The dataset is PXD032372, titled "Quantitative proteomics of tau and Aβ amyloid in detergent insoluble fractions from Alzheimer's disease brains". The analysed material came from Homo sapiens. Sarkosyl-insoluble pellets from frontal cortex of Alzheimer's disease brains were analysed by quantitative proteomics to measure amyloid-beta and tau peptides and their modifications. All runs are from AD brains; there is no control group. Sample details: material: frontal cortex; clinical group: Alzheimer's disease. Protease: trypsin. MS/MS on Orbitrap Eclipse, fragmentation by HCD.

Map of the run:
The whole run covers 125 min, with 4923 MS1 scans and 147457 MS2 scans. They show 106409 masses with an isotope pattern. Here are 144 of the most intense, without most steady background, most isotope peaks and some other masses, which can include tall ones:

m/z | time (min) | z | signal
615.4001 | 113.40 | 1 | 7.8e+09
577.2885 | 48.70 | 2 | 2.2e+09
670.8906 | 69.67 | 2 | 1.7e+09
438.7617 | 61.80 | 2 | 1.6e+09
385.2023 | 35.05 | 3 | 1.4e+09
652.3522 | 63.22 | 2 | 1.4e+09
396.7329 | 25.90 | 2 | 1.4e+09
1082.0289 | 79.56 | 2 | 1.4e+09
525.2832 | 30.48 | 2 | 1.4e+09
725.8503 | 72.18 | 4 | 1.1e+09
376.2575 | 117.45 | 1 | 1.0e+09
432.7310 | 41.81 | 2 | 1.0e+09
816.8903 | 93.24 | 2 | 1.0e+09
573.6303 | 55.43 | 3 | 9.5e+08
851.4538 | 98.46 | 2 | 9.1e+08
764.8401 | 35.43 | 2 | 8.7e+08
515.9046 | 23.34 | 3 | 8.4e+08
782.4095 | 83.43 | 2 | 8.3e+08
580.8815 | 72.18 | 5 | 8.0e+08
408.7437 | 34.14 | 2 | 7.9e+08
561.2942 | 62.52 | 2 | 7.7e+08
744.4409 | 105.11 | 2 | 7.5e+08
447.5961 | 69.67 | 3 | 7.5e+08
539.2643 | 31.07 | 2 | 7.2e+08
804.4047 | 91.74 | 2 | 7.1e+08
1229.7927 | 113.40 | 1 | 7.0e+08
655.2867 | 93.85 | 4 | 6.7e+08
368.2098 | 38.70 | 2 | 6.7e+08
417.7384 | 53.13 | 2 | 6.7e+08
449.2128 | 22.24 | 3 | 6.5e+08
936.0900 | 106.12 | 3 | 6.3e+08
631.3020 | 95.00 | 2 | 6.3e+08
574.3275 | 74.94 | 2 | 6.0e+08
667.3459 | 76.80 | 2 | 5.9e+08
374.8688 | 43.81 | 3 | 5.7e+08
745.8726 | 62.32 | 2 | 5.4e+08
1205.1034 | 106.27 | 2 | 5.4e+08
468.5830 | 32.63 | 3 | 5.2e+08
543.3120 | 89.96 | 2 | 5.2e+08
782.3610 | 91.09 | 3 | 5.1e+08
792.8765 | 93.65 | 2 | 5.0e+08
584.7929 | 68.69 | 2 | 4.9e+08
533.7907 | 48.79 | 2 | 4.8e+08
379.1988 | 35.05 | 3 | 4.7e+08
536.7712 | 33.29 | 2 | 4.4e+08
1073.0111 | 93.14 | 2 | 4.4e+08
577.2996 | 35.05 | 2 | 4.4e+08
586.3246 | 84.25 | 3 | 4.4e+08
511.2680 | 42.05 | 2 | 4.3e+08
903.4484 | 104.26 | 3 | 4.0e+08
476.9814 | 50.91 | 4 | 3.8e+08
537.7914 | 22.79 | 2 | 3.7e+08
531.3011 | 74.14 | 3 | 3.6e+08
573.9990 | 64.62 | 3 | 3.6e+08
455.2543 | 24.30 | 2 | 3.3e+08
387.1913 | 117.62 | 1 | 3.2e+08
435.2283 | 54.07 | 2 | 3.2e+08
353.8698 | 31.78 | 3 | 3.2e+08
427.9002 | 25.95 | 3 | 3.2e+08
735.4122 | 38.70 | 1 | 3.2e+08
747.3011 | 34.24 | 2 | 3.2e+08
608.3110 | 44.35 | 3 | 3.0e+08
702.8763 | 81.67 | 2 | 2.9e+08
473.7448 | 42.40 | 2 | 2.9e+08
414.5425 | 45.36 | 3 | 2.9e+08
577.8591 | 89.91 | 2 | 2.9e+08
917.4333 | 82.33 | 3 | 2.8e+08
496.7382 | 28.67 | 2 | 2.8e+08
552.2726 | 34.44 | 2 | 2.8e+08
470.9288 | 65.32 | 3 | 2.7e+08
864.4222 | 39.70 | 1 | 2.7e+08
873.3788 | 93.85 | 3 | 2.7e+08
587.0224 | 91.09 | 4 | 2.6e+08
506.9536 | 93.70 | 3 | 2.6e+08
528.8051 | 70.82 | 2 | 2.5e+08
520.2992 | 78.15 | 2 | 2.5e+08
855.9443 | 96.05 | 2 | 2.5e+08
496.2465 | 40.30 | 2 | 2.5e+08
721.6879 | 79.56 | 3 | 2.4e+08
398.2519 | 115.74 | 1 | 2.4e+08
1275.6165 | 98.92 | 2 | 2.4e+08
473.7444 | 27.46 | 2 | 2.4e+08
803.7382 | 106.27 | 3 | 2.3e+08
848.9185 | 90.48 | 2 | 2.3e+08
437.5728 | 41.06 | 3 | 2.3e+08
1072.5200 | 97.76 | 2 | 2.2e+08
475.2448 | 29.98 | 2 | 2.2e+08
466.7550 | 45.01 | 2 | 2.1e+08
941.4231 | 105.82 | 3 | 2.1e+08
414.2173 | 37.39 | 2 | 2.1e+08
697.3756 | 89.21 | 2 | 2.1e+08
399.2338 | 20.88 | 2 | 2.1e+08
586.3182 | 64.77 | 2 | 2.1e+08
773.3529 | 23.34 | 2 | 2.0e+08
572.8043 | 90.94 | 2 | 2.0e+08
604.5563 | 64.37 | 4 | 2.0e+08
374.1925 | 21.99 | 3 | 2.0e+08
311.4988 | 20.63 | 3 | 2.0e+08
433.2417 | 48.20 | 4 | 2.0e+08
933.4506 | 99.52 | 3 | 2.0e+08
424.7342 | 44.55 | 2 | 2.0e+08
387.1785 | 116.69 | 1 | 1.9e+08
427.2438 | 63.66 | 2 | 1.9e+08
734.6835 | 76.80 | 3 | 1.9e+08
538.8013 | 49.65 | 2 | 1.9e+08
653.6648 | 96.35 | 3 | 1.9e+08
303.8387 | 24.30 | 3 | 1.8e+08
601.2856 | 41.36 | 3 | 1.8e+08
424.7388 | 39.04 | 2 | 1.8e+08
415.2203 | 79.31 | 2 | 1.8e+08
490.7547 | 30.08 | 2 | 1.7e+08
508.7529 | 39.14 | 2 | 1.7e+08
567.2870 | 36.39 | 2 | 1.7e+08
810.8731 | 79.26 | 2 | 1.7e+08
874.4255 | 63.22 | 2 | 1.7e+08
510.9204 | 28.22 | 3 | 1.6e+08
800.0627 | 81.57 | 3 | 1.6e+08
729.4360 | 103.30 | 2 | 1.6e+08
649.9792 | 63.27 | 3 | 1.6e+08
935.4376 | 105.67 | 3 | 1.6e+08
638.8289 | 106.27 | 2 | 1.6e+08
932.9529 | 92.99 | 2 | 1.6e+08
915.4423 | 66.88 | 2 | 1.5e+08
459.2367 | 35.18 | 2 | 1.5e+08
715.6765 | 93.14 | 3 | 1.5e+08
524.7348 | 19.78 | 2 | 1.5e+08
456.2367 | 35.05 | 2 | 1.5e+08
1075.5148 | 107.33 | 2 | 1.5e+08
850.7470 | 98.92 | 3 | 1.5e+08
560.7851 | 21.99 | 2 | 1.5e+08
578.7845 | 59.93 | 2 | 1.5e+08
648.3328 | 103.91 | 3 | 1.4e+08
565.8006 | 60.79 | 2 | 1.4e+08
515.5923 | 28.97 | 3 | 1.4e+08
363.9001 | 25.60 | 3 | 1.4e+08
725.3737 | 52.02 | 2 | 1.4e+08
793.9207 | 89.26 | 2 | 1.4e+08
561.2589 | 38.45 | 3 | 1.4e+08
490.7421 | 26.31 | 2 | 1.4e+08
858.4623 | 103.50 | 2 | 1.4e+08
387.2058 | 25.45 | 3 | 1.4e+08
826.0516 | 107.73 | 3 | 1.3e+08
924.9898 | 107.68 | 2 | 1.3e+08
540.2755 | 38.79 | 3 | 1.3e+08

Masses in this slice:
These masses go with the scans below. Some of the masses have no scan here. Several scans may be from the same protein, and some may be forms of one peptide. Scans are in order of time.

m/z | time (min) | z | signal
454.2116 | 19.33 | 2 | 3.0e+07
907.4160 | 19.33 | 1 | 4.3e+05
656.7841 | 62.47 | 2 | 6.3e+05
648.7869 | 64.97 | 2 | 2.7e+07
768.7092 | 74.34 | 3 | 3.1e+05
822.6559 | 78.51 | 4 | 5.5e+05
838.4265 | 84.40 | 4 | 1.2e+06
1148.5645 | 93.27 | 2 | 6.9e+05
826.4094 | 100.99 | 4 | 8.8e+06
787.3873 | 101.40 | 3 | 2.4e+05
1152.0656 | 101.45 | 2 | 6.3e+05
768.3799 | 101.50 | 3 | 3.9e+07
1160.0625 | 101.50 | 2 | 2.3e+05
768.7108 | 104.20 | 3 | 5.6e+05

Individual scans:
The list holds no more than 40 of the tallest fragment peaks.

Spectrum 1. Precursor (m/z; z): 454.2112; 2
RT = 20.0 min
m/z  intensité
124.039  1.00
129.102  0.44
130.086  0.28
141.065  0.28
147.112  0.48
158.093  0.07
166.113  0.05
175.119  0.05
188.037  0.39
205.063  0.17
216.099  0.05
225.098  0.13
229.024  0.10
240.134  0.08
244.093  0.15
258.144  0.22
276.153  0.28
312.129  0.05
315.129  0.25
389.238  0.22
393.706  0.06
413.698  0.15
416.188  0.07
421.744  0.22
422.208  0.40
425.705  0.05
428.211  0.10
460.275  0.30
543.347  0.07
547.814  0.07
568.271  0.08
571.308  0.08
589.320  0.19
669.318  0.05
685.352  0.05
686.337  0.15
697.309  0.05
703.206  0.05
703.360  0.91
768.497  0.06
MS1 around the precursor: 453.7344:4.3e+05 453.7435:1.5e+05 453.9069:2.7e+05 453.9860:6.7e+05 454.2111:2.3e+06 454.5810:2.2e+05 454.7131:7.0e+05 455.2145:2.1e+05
Annotation:
* 147.112 = y(1)
* 276.153 = y(2)
* 389.238 = y(3)
* 460.275 = y(4)
* 589.320 = y(5)
* 703.360 = y(6)
* 425.705 = y(7) 2+
* 205.063 = b(2)
* 129.102 = y(1)-H2O
* 130.086 = y(1)-NH3
* 258.144 = y(2)-H2O
* 571.308 = y(5)-H2O
* 685.352 = y(6)-H2O
* 686.337 = y(6)-NH3
* 141.065 = b(2)-CH4SO
* 568.271 = b(6)-CH4SO
* 697.309 = b(7)-CH4SO
* 216.099 = NE-CO internal
* 244.093 = NE internal
* 315.129 = NEA internal
* 428.211 = NEAL internal
Peptide call: GM[Oxidation]NEALEK 99%
Protein: Neurofilament light polypeptide (NEFL, P07196)

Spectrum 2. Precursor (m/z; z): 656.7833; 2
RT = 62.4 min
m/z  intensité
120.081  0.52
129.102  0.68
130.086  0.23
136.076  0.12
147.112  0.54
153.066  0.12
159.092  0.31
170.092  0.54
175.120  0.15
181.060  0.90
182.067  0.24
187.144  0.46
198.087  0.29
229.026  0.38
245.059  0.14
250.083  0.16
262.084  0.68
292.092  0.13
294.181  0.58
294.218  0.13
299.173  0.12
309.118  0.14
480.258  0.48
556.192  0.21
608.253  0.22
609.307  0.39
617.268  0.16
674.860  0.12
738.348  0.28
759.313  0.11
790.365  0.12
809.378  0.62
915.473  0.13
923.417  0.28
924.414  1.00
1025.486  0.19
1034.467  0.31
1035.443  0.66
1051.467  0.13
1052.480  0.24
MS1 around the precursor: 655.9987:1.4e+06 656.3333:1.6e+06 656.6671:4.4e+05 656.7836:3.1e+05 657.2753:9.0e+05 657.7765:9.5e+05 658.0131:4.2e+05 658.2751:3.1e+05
Annotation:
* 147.112 = y(1)
* 294.181 = y(2)
* 480.258 = y(3)
* 609.307 = y(4)
* 738.348 = y(5)
* 809.378 = y(6)
* 923.417 = y(7)
* 1051.467 = y(8)
* 262.084 = b(2)
* 129.102 = y(1)-H2O
* 130.086 = y(1)-NH3
* 1034.467 = y(8)-NH3
* 198.087 = b(2)-CH4SO
* 245.059 = b(2)-NH3
* 120.081 = F immonium
* 159.092 = W immonium
Peptide call: NM[Oxidation]QNAEEWFK 99%
Protein: Neurofilament light polypeptide (NEFL, P07196)

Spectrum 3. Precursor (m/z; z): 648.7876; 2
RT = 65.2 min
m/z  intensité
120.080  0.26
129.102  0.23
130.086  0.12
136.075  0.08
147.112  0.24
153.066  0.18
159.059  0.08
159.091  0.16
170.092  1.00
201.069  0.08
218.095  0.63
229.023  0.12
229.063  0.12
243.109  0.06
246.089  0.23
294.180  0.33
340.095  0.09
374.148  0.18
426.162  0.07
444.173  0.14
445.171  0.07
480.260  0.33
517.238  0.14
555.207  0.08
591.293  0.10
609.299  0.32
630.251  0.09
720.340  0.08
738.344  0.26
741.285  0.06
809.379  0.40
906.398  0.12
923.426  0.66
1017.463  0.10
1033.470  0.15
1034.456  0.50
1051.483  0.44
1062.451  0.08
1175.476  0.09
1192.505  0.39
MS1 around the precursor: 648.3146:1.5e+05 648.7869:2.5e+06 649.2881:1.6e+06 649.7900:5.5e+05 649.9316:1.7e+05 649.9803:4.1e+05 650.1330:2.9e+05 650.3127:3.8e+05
Compared with scan 2, this peptide measures about 15.99 Da lighter. The peaks in common include that scan's y(1), y(2), y(3), y(4), y(5), y(6), y(7) and y(8). Moved by the same mass: scan 2's b(2) to 246.089.
Annotation:
* 147.112 = y(1)
* 294.180 = y(2)
* 480.260 = y(3)
* 609.299 = y(4)
* 738.344 = y(5)
* 809.379 = y(6)
* 923.426 = y(7)
* 1051.483 = y(8)
* 246.089 = b(2)
* 374.148 = b(3)
* 129.102 = y(1)-H2O
* 130.086 = y(1)-NH3
* 591.293 = y(4)-H2O
* 720.340 = y(5)-H2O
* 906.398 = y(7)-NH3
* 1033.470 = y(8)-H2O
* 1034.456 = y(8)-NH3
* 517.238 = y(8)-H2O 2+
* 229.063 = b(2)-NH3
* 218.095 = a(2)
* 243.109 = QN internal
* 444.173 = NAEE internal
* 445.171 = EEW internal
* 120.080 = F immonium
* 159.091 = W immonium
Peptide call: NMQNAEEWFK 99%
Protein: Neurofilament light polypeptide (NEFL, P07196)

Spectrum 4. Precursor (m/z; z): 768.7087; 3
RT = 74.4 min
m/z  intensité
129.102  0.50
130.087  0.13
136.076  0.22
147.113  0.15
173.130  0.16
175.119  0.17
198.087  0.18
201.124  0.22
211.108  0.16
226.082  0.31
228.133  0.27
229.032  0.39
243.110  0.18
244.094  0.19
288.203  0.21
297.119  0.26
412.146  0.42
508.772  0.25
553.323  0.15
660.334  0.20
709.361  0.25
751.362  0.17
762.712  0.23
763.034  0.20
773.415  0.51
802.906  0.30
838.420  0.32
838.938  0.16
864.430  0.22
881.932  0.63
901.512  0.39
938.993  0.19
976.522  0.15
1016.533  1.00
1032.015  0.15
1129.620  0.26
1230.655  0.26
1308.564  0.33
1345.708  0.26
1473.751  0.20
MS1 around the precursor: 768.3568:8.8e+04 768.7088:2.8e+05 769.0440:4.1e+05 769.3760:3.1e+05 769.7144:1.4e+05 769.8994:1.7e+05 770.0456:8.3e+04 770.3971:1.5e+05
Annotation:
* 175.119 = y(1)
* 288.203 = y(2)
* 660.334 = y(5)
* 773.415 = y(6)
* 901.512 = y(7)
* 1016.533 = y(8)
* 508.772 = y(8) 2+
* 1129.620 = y(9)
* 1230.655 = y(10)
* 1345.708 = y(11)
* 1473.751 = y(12)
* 802.906 = y(13) 2+
* 838.420 = y(14) 2+
* 881.932 = y(15) 2+
* 243.110 = b(2)
* 226.082 = b(2)-NH3
* 297.119 = b(3)-NH3
* 412.146 = b(4)-NH3
* 762.712 = p-H2O 3+
* 763.034 = p-NH3 3+
* 173.130 = IS-CO internal
* 201.124 = IS internal
* 244.094 = QD internal
Peptide call: QNADISAMQDTIN[Deamidated]KLENELR 99%
Protein: Neurofilament light polypeptide (NEFL, P07196)

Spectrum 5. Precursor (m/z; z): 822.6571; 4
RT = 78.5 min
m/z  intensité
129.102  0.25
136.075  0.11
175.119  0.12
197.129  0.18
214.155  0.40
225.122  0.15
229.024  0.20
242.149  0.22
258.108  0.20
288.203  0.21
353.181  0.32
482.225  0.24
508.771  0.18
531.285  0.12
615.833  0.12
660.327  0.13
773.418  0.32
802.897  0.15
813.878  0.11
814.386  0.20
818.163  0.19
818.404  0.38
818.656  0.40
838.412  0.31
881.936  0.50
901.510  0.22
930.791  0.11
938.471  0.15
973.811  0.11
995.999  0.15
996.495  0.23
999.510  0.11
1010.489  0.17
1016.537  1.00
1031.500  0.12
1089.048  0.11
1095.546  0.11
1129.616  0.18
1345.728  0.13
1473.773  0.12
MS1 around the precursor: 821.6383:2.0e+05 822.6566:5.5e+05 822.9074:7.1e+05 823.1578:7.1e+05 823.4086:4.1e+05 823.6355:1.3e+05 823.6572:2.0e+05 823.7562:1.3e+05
Relative to scan 4, the neutral mass is about 983.50 Da heavier. Recurring here: that scan's y(7), y(8), y(8) 2+, y(9), y(12), y(13) 2+, y(14) 2+ and y(15) 2+.
Annotation:
* 175.119 = y(1)
* 288.203 = y(2)
* 531.285 = y(4)
* 660.327 = y(5)
* 773.418 = y(6)
* 901.510 = y(7)
* 1016.537 = y(8)
* 508.771 = y(8) 2+
* 1129.616 = y(9)
* 615.833 = y(10) 2+
* 1473.773 = y(12)
* 802.897 = y(13) 2+
* 838.412 = y(14) 2+
* 881.936 = y(15) 2+
* 938.471 = y(16) 2+
* 995.999 = y(17) 2+
* 1031.500 = y(18) 2+
* 242.149 = b(2)
* 999.510 = y(8)-NH3
* 225.122 = b(2)-NH3
* 353.181 = b(3)-NH3
* 482.225 = b(4)-NH3
* 1095.546 = b(9)-NH3
* 214.155 = a(2)
* 818.163 = p-H2O 4+
* 818.404 = p-NH3 4+
* 258.108 = QE internal
* 818.656 = p-NH3 4+ iso1
* 996.495 = y(17) 2+ iso1
Peptide call: QLQELEDKQNADISAMQDTIN[Deamidated]KLENELR 99%
Protein: Neurofilament light polypeptide (NEFL, P07196)

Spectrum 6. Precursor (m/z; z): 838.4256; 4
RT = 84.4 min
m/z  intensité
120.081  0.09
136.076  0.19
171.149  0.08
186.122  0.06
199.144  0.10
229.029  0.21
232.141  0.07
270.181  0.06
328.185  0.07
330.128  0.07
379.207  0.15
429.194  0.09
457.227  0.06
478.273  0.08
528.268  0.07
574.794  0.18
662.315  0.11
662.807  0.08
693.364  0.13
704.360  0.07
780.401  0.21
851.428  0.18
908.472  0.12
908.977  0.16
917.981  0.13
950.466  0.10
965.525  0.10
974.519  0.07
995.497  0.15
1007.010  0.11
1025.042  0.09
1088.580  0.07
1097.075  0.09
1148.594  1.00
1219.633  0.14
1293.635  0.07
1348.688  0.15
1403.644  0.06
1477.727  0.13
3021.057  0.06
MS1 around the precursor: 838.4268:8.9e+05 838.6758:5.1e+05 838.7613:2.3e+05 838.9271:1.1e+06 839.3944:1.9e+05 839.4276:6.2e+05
Annotation:
* 232.141 = y(2)
* 379.207 = y(3)
* 478.273 = y(4)
* 693.364 = y(6)
* 780.401 = y(7)
* 908.472 = y(8)
* 995.497 = y(9)
* 1403.644 = y(13)
* 851.428 = y(24) 3+
* 917.981 = b(17) 2+
* 974.519 = b(18) 2+
* 1025.042 = b(19) 2+
* 1097.075 = b(21) 2+
* 908.977 = b(17)-H2O 2+
* 965.525 = b(18)-H2O 2+
* 1088.580 = b(21)-NH3 2+
* 1477.727 = b(28)-H2O 2+
* 429.194 = LEGE internal
* 120.081 = F immonium
* 136.076 = Y immonium
Peptide call: KLLEGEETRLSFTSVGSITSGYSQSSQVFGR 90%
Protein: Neurofilament light polypeptide (NEFL, P07196)

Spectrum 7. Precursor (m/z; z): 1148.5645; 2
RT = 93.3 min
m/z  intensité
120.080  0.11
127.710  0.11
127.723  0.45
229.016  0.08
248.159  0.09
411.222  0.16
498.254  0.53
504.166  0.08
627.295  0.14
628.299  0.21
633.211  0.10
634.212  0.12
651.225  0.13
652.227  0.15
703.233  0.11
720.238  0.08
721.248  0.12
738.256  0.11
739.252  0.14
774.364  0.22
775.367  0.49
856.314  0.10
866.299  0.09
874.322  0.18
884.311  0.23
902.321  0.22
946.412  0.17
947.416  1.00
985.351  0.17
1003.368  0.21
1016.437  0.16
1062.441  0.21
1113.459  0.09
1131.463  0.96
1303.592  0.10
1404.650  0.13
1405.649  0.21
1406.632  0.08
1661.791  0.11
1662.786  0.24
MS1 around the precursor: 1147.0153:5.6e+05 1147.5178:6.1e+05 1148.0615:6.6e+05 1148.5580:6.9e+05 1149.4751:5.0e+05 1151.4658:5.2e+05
Annotation:
* 1303.592 = y(12)
* 1404.650 = y(13)
* 1661.791 = y(16)
* 120.080 = F immonium
* 1405.649 = y(13) iso1
Peptide call: LSFTSVGSITSGYSQSSQ[Deamidated]VFGR 30%; LSFTSVGSITSGYSQ[Deamidated]SSQVFGR 25%; anything else 45%
The peaks do not settle the modification site.
Protein: Neurofilament light polypeptide (NEFL, P07196), if the peptide is right

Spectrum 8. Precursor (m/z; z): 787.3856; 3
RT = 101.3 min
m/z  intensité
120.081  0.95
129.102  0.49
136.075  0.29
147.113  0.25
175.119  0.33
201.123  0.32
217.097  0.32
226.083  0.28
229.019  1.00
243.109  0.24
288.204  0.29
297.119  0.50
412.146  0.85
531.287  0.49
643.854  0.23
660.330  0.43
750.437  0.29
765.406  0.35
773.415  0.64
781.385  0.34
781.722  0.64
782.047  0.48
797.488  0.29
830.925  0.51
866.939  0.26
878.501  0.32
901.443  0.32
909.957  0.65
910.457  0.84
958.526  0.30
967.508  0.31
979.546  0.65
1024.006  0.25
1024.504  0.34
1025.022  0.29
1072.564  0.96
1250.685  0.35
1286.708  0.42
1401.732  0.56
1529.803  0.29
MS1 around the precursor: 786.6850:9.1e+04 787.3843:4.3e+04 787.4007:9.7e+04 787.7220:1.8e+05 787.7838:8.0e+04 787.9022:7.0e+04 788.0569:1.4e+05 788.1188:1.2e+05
Relative to scan 4, the neutral mass is about 56.03 Da heavier. Shared peaks include scan 4's b(2), y(1), y(2), y(5) and y(6). Shifted by that mass, divided by the ion's charge: scan 4's y(8) to 1072.564, y(10) to 1286.708, y(11) to 1401.732, y(12) to 1529.803, y(13) 2+ to 830.925.
Annotation:
* 175.119 = y(1)
* 288.204 = y(2)
* 531.287 = y(4)
* 660.330 = y(5)
* 773.415 = y(6)
* 958.526 = y(7)
* 1072.564 = y(8)
* 1286.708 = y(10)
* 643.854 = y(10) 2+
* 1401.732 = y(11)
* 1529.803 = y(12)
* 765.406 = y(12) 2+
* 830.925 = y(13) 2+
* 909.957 = y(15) 2+
* 1024.006 = y(17) 2+
* 243.109 = b(2)
* 901.443 = y(15)-NH3 2+
* 226.083 = b(2)-NH3
* 297.119 = b(3)-NH3
* 412.146 = b(4)-NH3
* 781.385 = p-H2O 3+
* 781.722 = p-NH3 3+
* 201.123 = IS internal
* 910.457 = y(15) 2+ iso1
* 1024.504 = y(17) 2+ iso1
Peptide call: QNADISAMQDTINK[Carbamidomethyl]LENELR 90%
Protein: Neurofilament light polypeptide (NEFL, P07196)

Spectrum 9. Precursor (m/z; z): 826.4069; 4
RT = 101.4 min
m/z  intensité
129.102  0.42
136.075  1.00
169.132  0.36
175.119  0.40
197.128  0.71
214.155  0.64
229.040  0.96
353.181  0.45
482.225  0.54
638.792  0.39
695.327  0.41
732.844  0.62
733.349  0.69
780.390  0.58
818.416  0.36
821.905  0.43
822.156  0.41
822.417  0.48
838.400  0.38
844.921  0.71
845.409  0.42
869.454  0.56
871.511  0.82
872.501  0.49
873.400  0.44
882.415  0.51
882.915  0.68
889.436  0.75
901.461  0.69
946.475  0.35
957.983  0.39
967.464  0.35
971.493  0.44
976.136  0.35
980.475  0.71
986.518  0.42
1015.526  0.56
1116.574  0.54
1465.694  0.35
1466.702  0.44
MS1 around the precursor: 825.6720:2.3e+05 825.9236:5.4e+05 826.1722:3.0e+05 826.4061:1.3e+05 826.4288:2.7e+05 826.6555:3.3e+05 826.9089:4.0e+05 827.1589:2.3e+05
Annotation:
* 175.119 = y(1)
* 889.436 = y(15) 2+
* 353.181 = b(3)-NH3
* 482.225 = b(4)-NH3
* 838.400 = b(7)-H2O
* 967.464 = b(8)-NH3
* 214.155 = a(2)
* 821.905 = p-H2O 4+
* 822.156 = p-NH3 4+
Peptide call: QLQELEDKQNADISAM[Oxidation]QDTINKLENELR 60%; anything else 40%
Protein: Neurofilament light polypeptide (NEFL, P07196), if the peptide is right

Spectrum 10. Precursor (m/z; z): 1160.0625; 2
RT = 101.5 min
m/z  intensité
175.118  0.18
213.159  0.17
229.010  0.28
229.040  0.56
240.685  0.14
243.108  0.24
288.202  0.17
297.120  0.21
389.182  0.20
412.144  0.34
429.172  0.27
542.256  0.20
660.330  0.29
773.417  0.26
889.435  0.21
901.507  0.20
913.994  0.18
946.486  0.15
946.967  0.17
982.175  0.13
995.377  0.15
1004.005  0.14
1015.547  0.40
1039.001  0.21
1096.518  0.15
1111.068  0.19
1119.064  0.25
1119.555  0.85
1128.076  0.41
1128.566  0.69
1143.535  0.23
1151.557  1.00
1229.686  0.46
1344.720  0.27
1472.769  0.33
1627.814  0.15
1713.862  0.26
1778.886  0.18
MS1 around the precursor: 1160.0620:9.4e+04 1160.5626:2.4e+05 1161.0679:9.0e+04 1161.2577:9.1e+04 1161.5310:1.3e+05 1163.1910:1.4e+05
Compared with scan 8, the neutral mass is about 41.02 Da lighter. Recurring here: that scan's b(2), y(1), y(2), y(5) and y(6). Shifted by that mass, divided by the ion's charge: scan 8's y(15) 2+ to 889.435.
Annotation:
* 175.118 = y(1)
* 288.202 = y(2)
* 660.330 = y(5)
* 773.417 = y(6)
* 901.507 = y(7)
* 1015.547 = y(8)
* 1229.686 = y(10)
* 1344.720 = y(11)
* 1472.769 = y(12)
* 889.435 = y(15) 2+
* 1039.001 = y(18) 2+
* 243.108 = b(2)
* 429.172 = b(4)
* 542.256 = b(5)
* 1713.862 = y(15)-CH4SO
* 297.120 = b(3)-NH3
* 412.144 = b(4)-NH3
* 1151.557 = p-NH3 2+
Peptide call: QNADISAM[Oxidation]QDTINKLENELR 99%
Protein: Neurofilament light polypeptide (NEFL, P07196)

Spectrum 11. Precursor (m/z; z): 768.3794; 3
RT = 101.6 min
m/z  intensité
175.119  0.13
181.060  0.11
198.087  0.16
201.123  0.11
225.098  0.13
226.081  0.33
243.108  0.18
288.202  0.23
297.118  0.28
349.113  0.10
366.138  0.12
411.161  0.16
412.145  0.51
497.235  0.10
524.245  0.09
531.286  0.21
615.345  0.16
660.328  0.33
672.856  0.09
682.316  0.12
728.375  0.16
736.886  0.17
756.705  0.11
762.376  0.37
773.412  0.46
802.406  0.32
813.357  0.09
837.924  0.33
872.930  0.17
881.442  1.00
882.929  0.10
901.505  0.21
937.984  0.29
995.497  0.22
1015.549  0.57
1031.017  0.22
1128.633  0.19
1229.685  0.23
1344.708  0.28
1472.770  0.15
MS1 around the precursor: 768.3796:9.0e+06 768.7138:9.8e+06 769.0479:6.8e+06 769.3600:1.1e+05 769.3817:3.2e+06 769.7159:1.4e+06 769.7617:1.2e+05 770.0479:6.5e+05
Against scan 8, this peptide measures about 57.02 Da lighter. The peaks in common include scan 8's b(2), y(1), y(2), y(4), y(5) and y(6). Moved by the same mass, divided by the ion's charge: scan 8's y(7) to 901.505, y(8) to 1015.549, y(10) to 1229.685, y(10) 2+ to 615.345, y(11) to 1344.708.
Annotation:
* 175.119 = y(1)
* 288.202 = y(2)
* 531.286 = y(4)
* 660.328 = y(5)
* 773.412 = y(6)
* 901.505 = y(7)
* 1015.549 = y(8)
* 1128.633 = y(9)
* 1229.685 = y(10)
* 615.345 = y(10) 2+
* 1344.708 = y(11)
* 672.856 = y(11) 2+
* 1472.770 = y(12)
* 736.886 = y(12) 2+
* 802.406 = y(13) 2+
* 837.924 = y(14) 2+
* 881.442 = y(15) 2+
* 937.984 = y(16) 2+
* 995.497 = y(17) 2+
* 1031.017 = y(18) 2+
* 243.108 = b(2)
* 728.375 = y(12)-NH3 2+
* 872.930 = y(15)-NH3 2+
* 225.098 = b(2)-H2O
* 226.081 = b(2)-NH3
* 297.118 = b(3)-NH3
* 411.161 = b(4)-H2O
* 412.145 = b(4)-NH3
* 524.245 = b(5)-H2O
* 682.316 = b(7)-H2O
* 813.357 = b(8)-H2O
* 762.376 = p-H2O 3+
* 201.123 = IS internal
Peptide call: QNADISAMQDTINKLENELR 99%
Protein: Neurofilament light polypeptide (NEFL, P07196)

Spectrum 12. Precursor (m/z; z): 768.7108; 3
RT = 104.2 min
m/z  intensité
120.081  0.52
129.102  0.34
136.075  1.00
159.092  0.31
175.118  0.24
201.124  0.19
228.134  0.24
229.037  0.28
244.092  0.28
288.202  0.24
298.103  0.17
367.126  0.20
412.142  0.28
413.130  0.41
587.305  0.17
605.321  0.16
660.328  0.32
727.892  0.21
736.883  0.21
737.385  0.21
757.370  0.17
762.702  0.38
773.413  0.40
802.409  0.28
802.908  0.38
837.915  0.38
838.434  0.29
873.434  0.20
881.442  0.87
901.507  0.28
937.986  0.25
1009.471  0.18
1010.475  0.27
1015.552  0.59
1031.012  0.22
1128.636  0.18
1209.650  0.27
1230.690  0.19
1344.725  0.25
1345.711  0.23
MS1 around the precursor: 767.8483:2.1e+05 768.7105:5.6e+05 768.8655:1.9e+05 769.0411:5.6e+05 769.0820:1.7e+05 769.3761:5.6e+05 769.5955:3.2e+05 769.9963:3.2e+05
Same precursor as scan 4, but 30 min later. A modification may sit on another residue here, which would move the fragments between the two sites. Recurring here: that scan's y(1), y(2), y(5), y(6) and y(7).
Annotation:
* 175.118 = y(1)
* 288.202 = y(2)
* 660.328 = y(5)
* 773.413 = y(6)
* 901.507 = y(7)
* 1015.552 = y(8)
* 1128.636 = y(9)
* 736.883 = y(12) 2+
* 802.409 = y(13) 2+
* 881.442 = y(15) 2+
* 937.986 = y(16) 2+
* 1031.012 = y(18) 2+
* 244.092 = b(2)
* 298.103 = b(3)-NH3
* 412.142 = b(4)-H2O
* 413.130 = b(4)-NH3
* 762.702 = p-H2O 3+
* 201.124 = IS internal
* 228.134 = IN internal
* 737.385 = y(12) 2+ iso1
* 802.908 = y(13) 2+ iso1
Peptide call: QN[Deamidated]ADISAMQDTINKLENELR 95%
Protein: Neurofilament light polypeptide (NEFL, P07196)

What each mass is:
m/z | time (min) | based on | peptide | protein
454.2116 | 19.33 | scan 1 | GM[Oxidation]NEALEK | NEFL
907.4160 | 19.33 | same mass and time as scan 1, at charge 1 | GM[Oxidation]NEALEK | NEFL
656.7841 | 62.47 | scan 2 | NM[Oxidation]QNAEEWFK | NEFL
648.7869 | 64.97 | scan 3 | NMQNAEEWFK | NEFL
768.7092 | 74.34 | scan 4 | QNADISAMQDTIN[Deamidated]KLENELR | NEFL
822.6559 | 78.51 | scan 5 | QLQELEDKQNADISAMQDTIN[Deamidated]KLENELR | NEFL
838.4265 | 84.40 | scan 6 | KLLEGEETRLSFTSVGSITSGYSQSSQVFGR | NEFL
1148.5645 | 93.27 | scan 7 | LSFTSVGSITSGYSQSSQ[Deamidated]VFGR (only a guess) | NEFL, if the peptide is right
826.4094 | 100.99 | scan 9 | QLQELEDKQNADISAM[Oxidation]QDTINKLENELR (uncertain) | NEFL, if the peptide is right
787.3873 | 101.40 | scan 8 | QNADISAMQDTINK[Carbamidomethyl]LENELR | NEFL
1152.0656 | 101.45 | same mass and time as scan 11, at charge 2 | QNADISAMQDTINKLENELR | NEFL
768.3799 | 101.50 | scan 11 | QNADISAMQDTINKLENELR | NEFL
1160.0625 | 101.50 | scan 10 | QNADISAM[Oxidation]QDTINKLENELR | NEFL
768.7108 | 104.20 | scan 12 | QN[Deamidated]ADISAMQDTINKLENELR | NEFL

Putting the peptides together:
- Scans 1, 2, 3, 4, 5, 6, 8, 10, 11 and 12: 5 peptides of Neurofilament light polypeptide (NEFL, P07196). These scans cover residues 272-281, 324-359 and 391-421 of its 543 residues. Scans 7 and 9 may belong here too.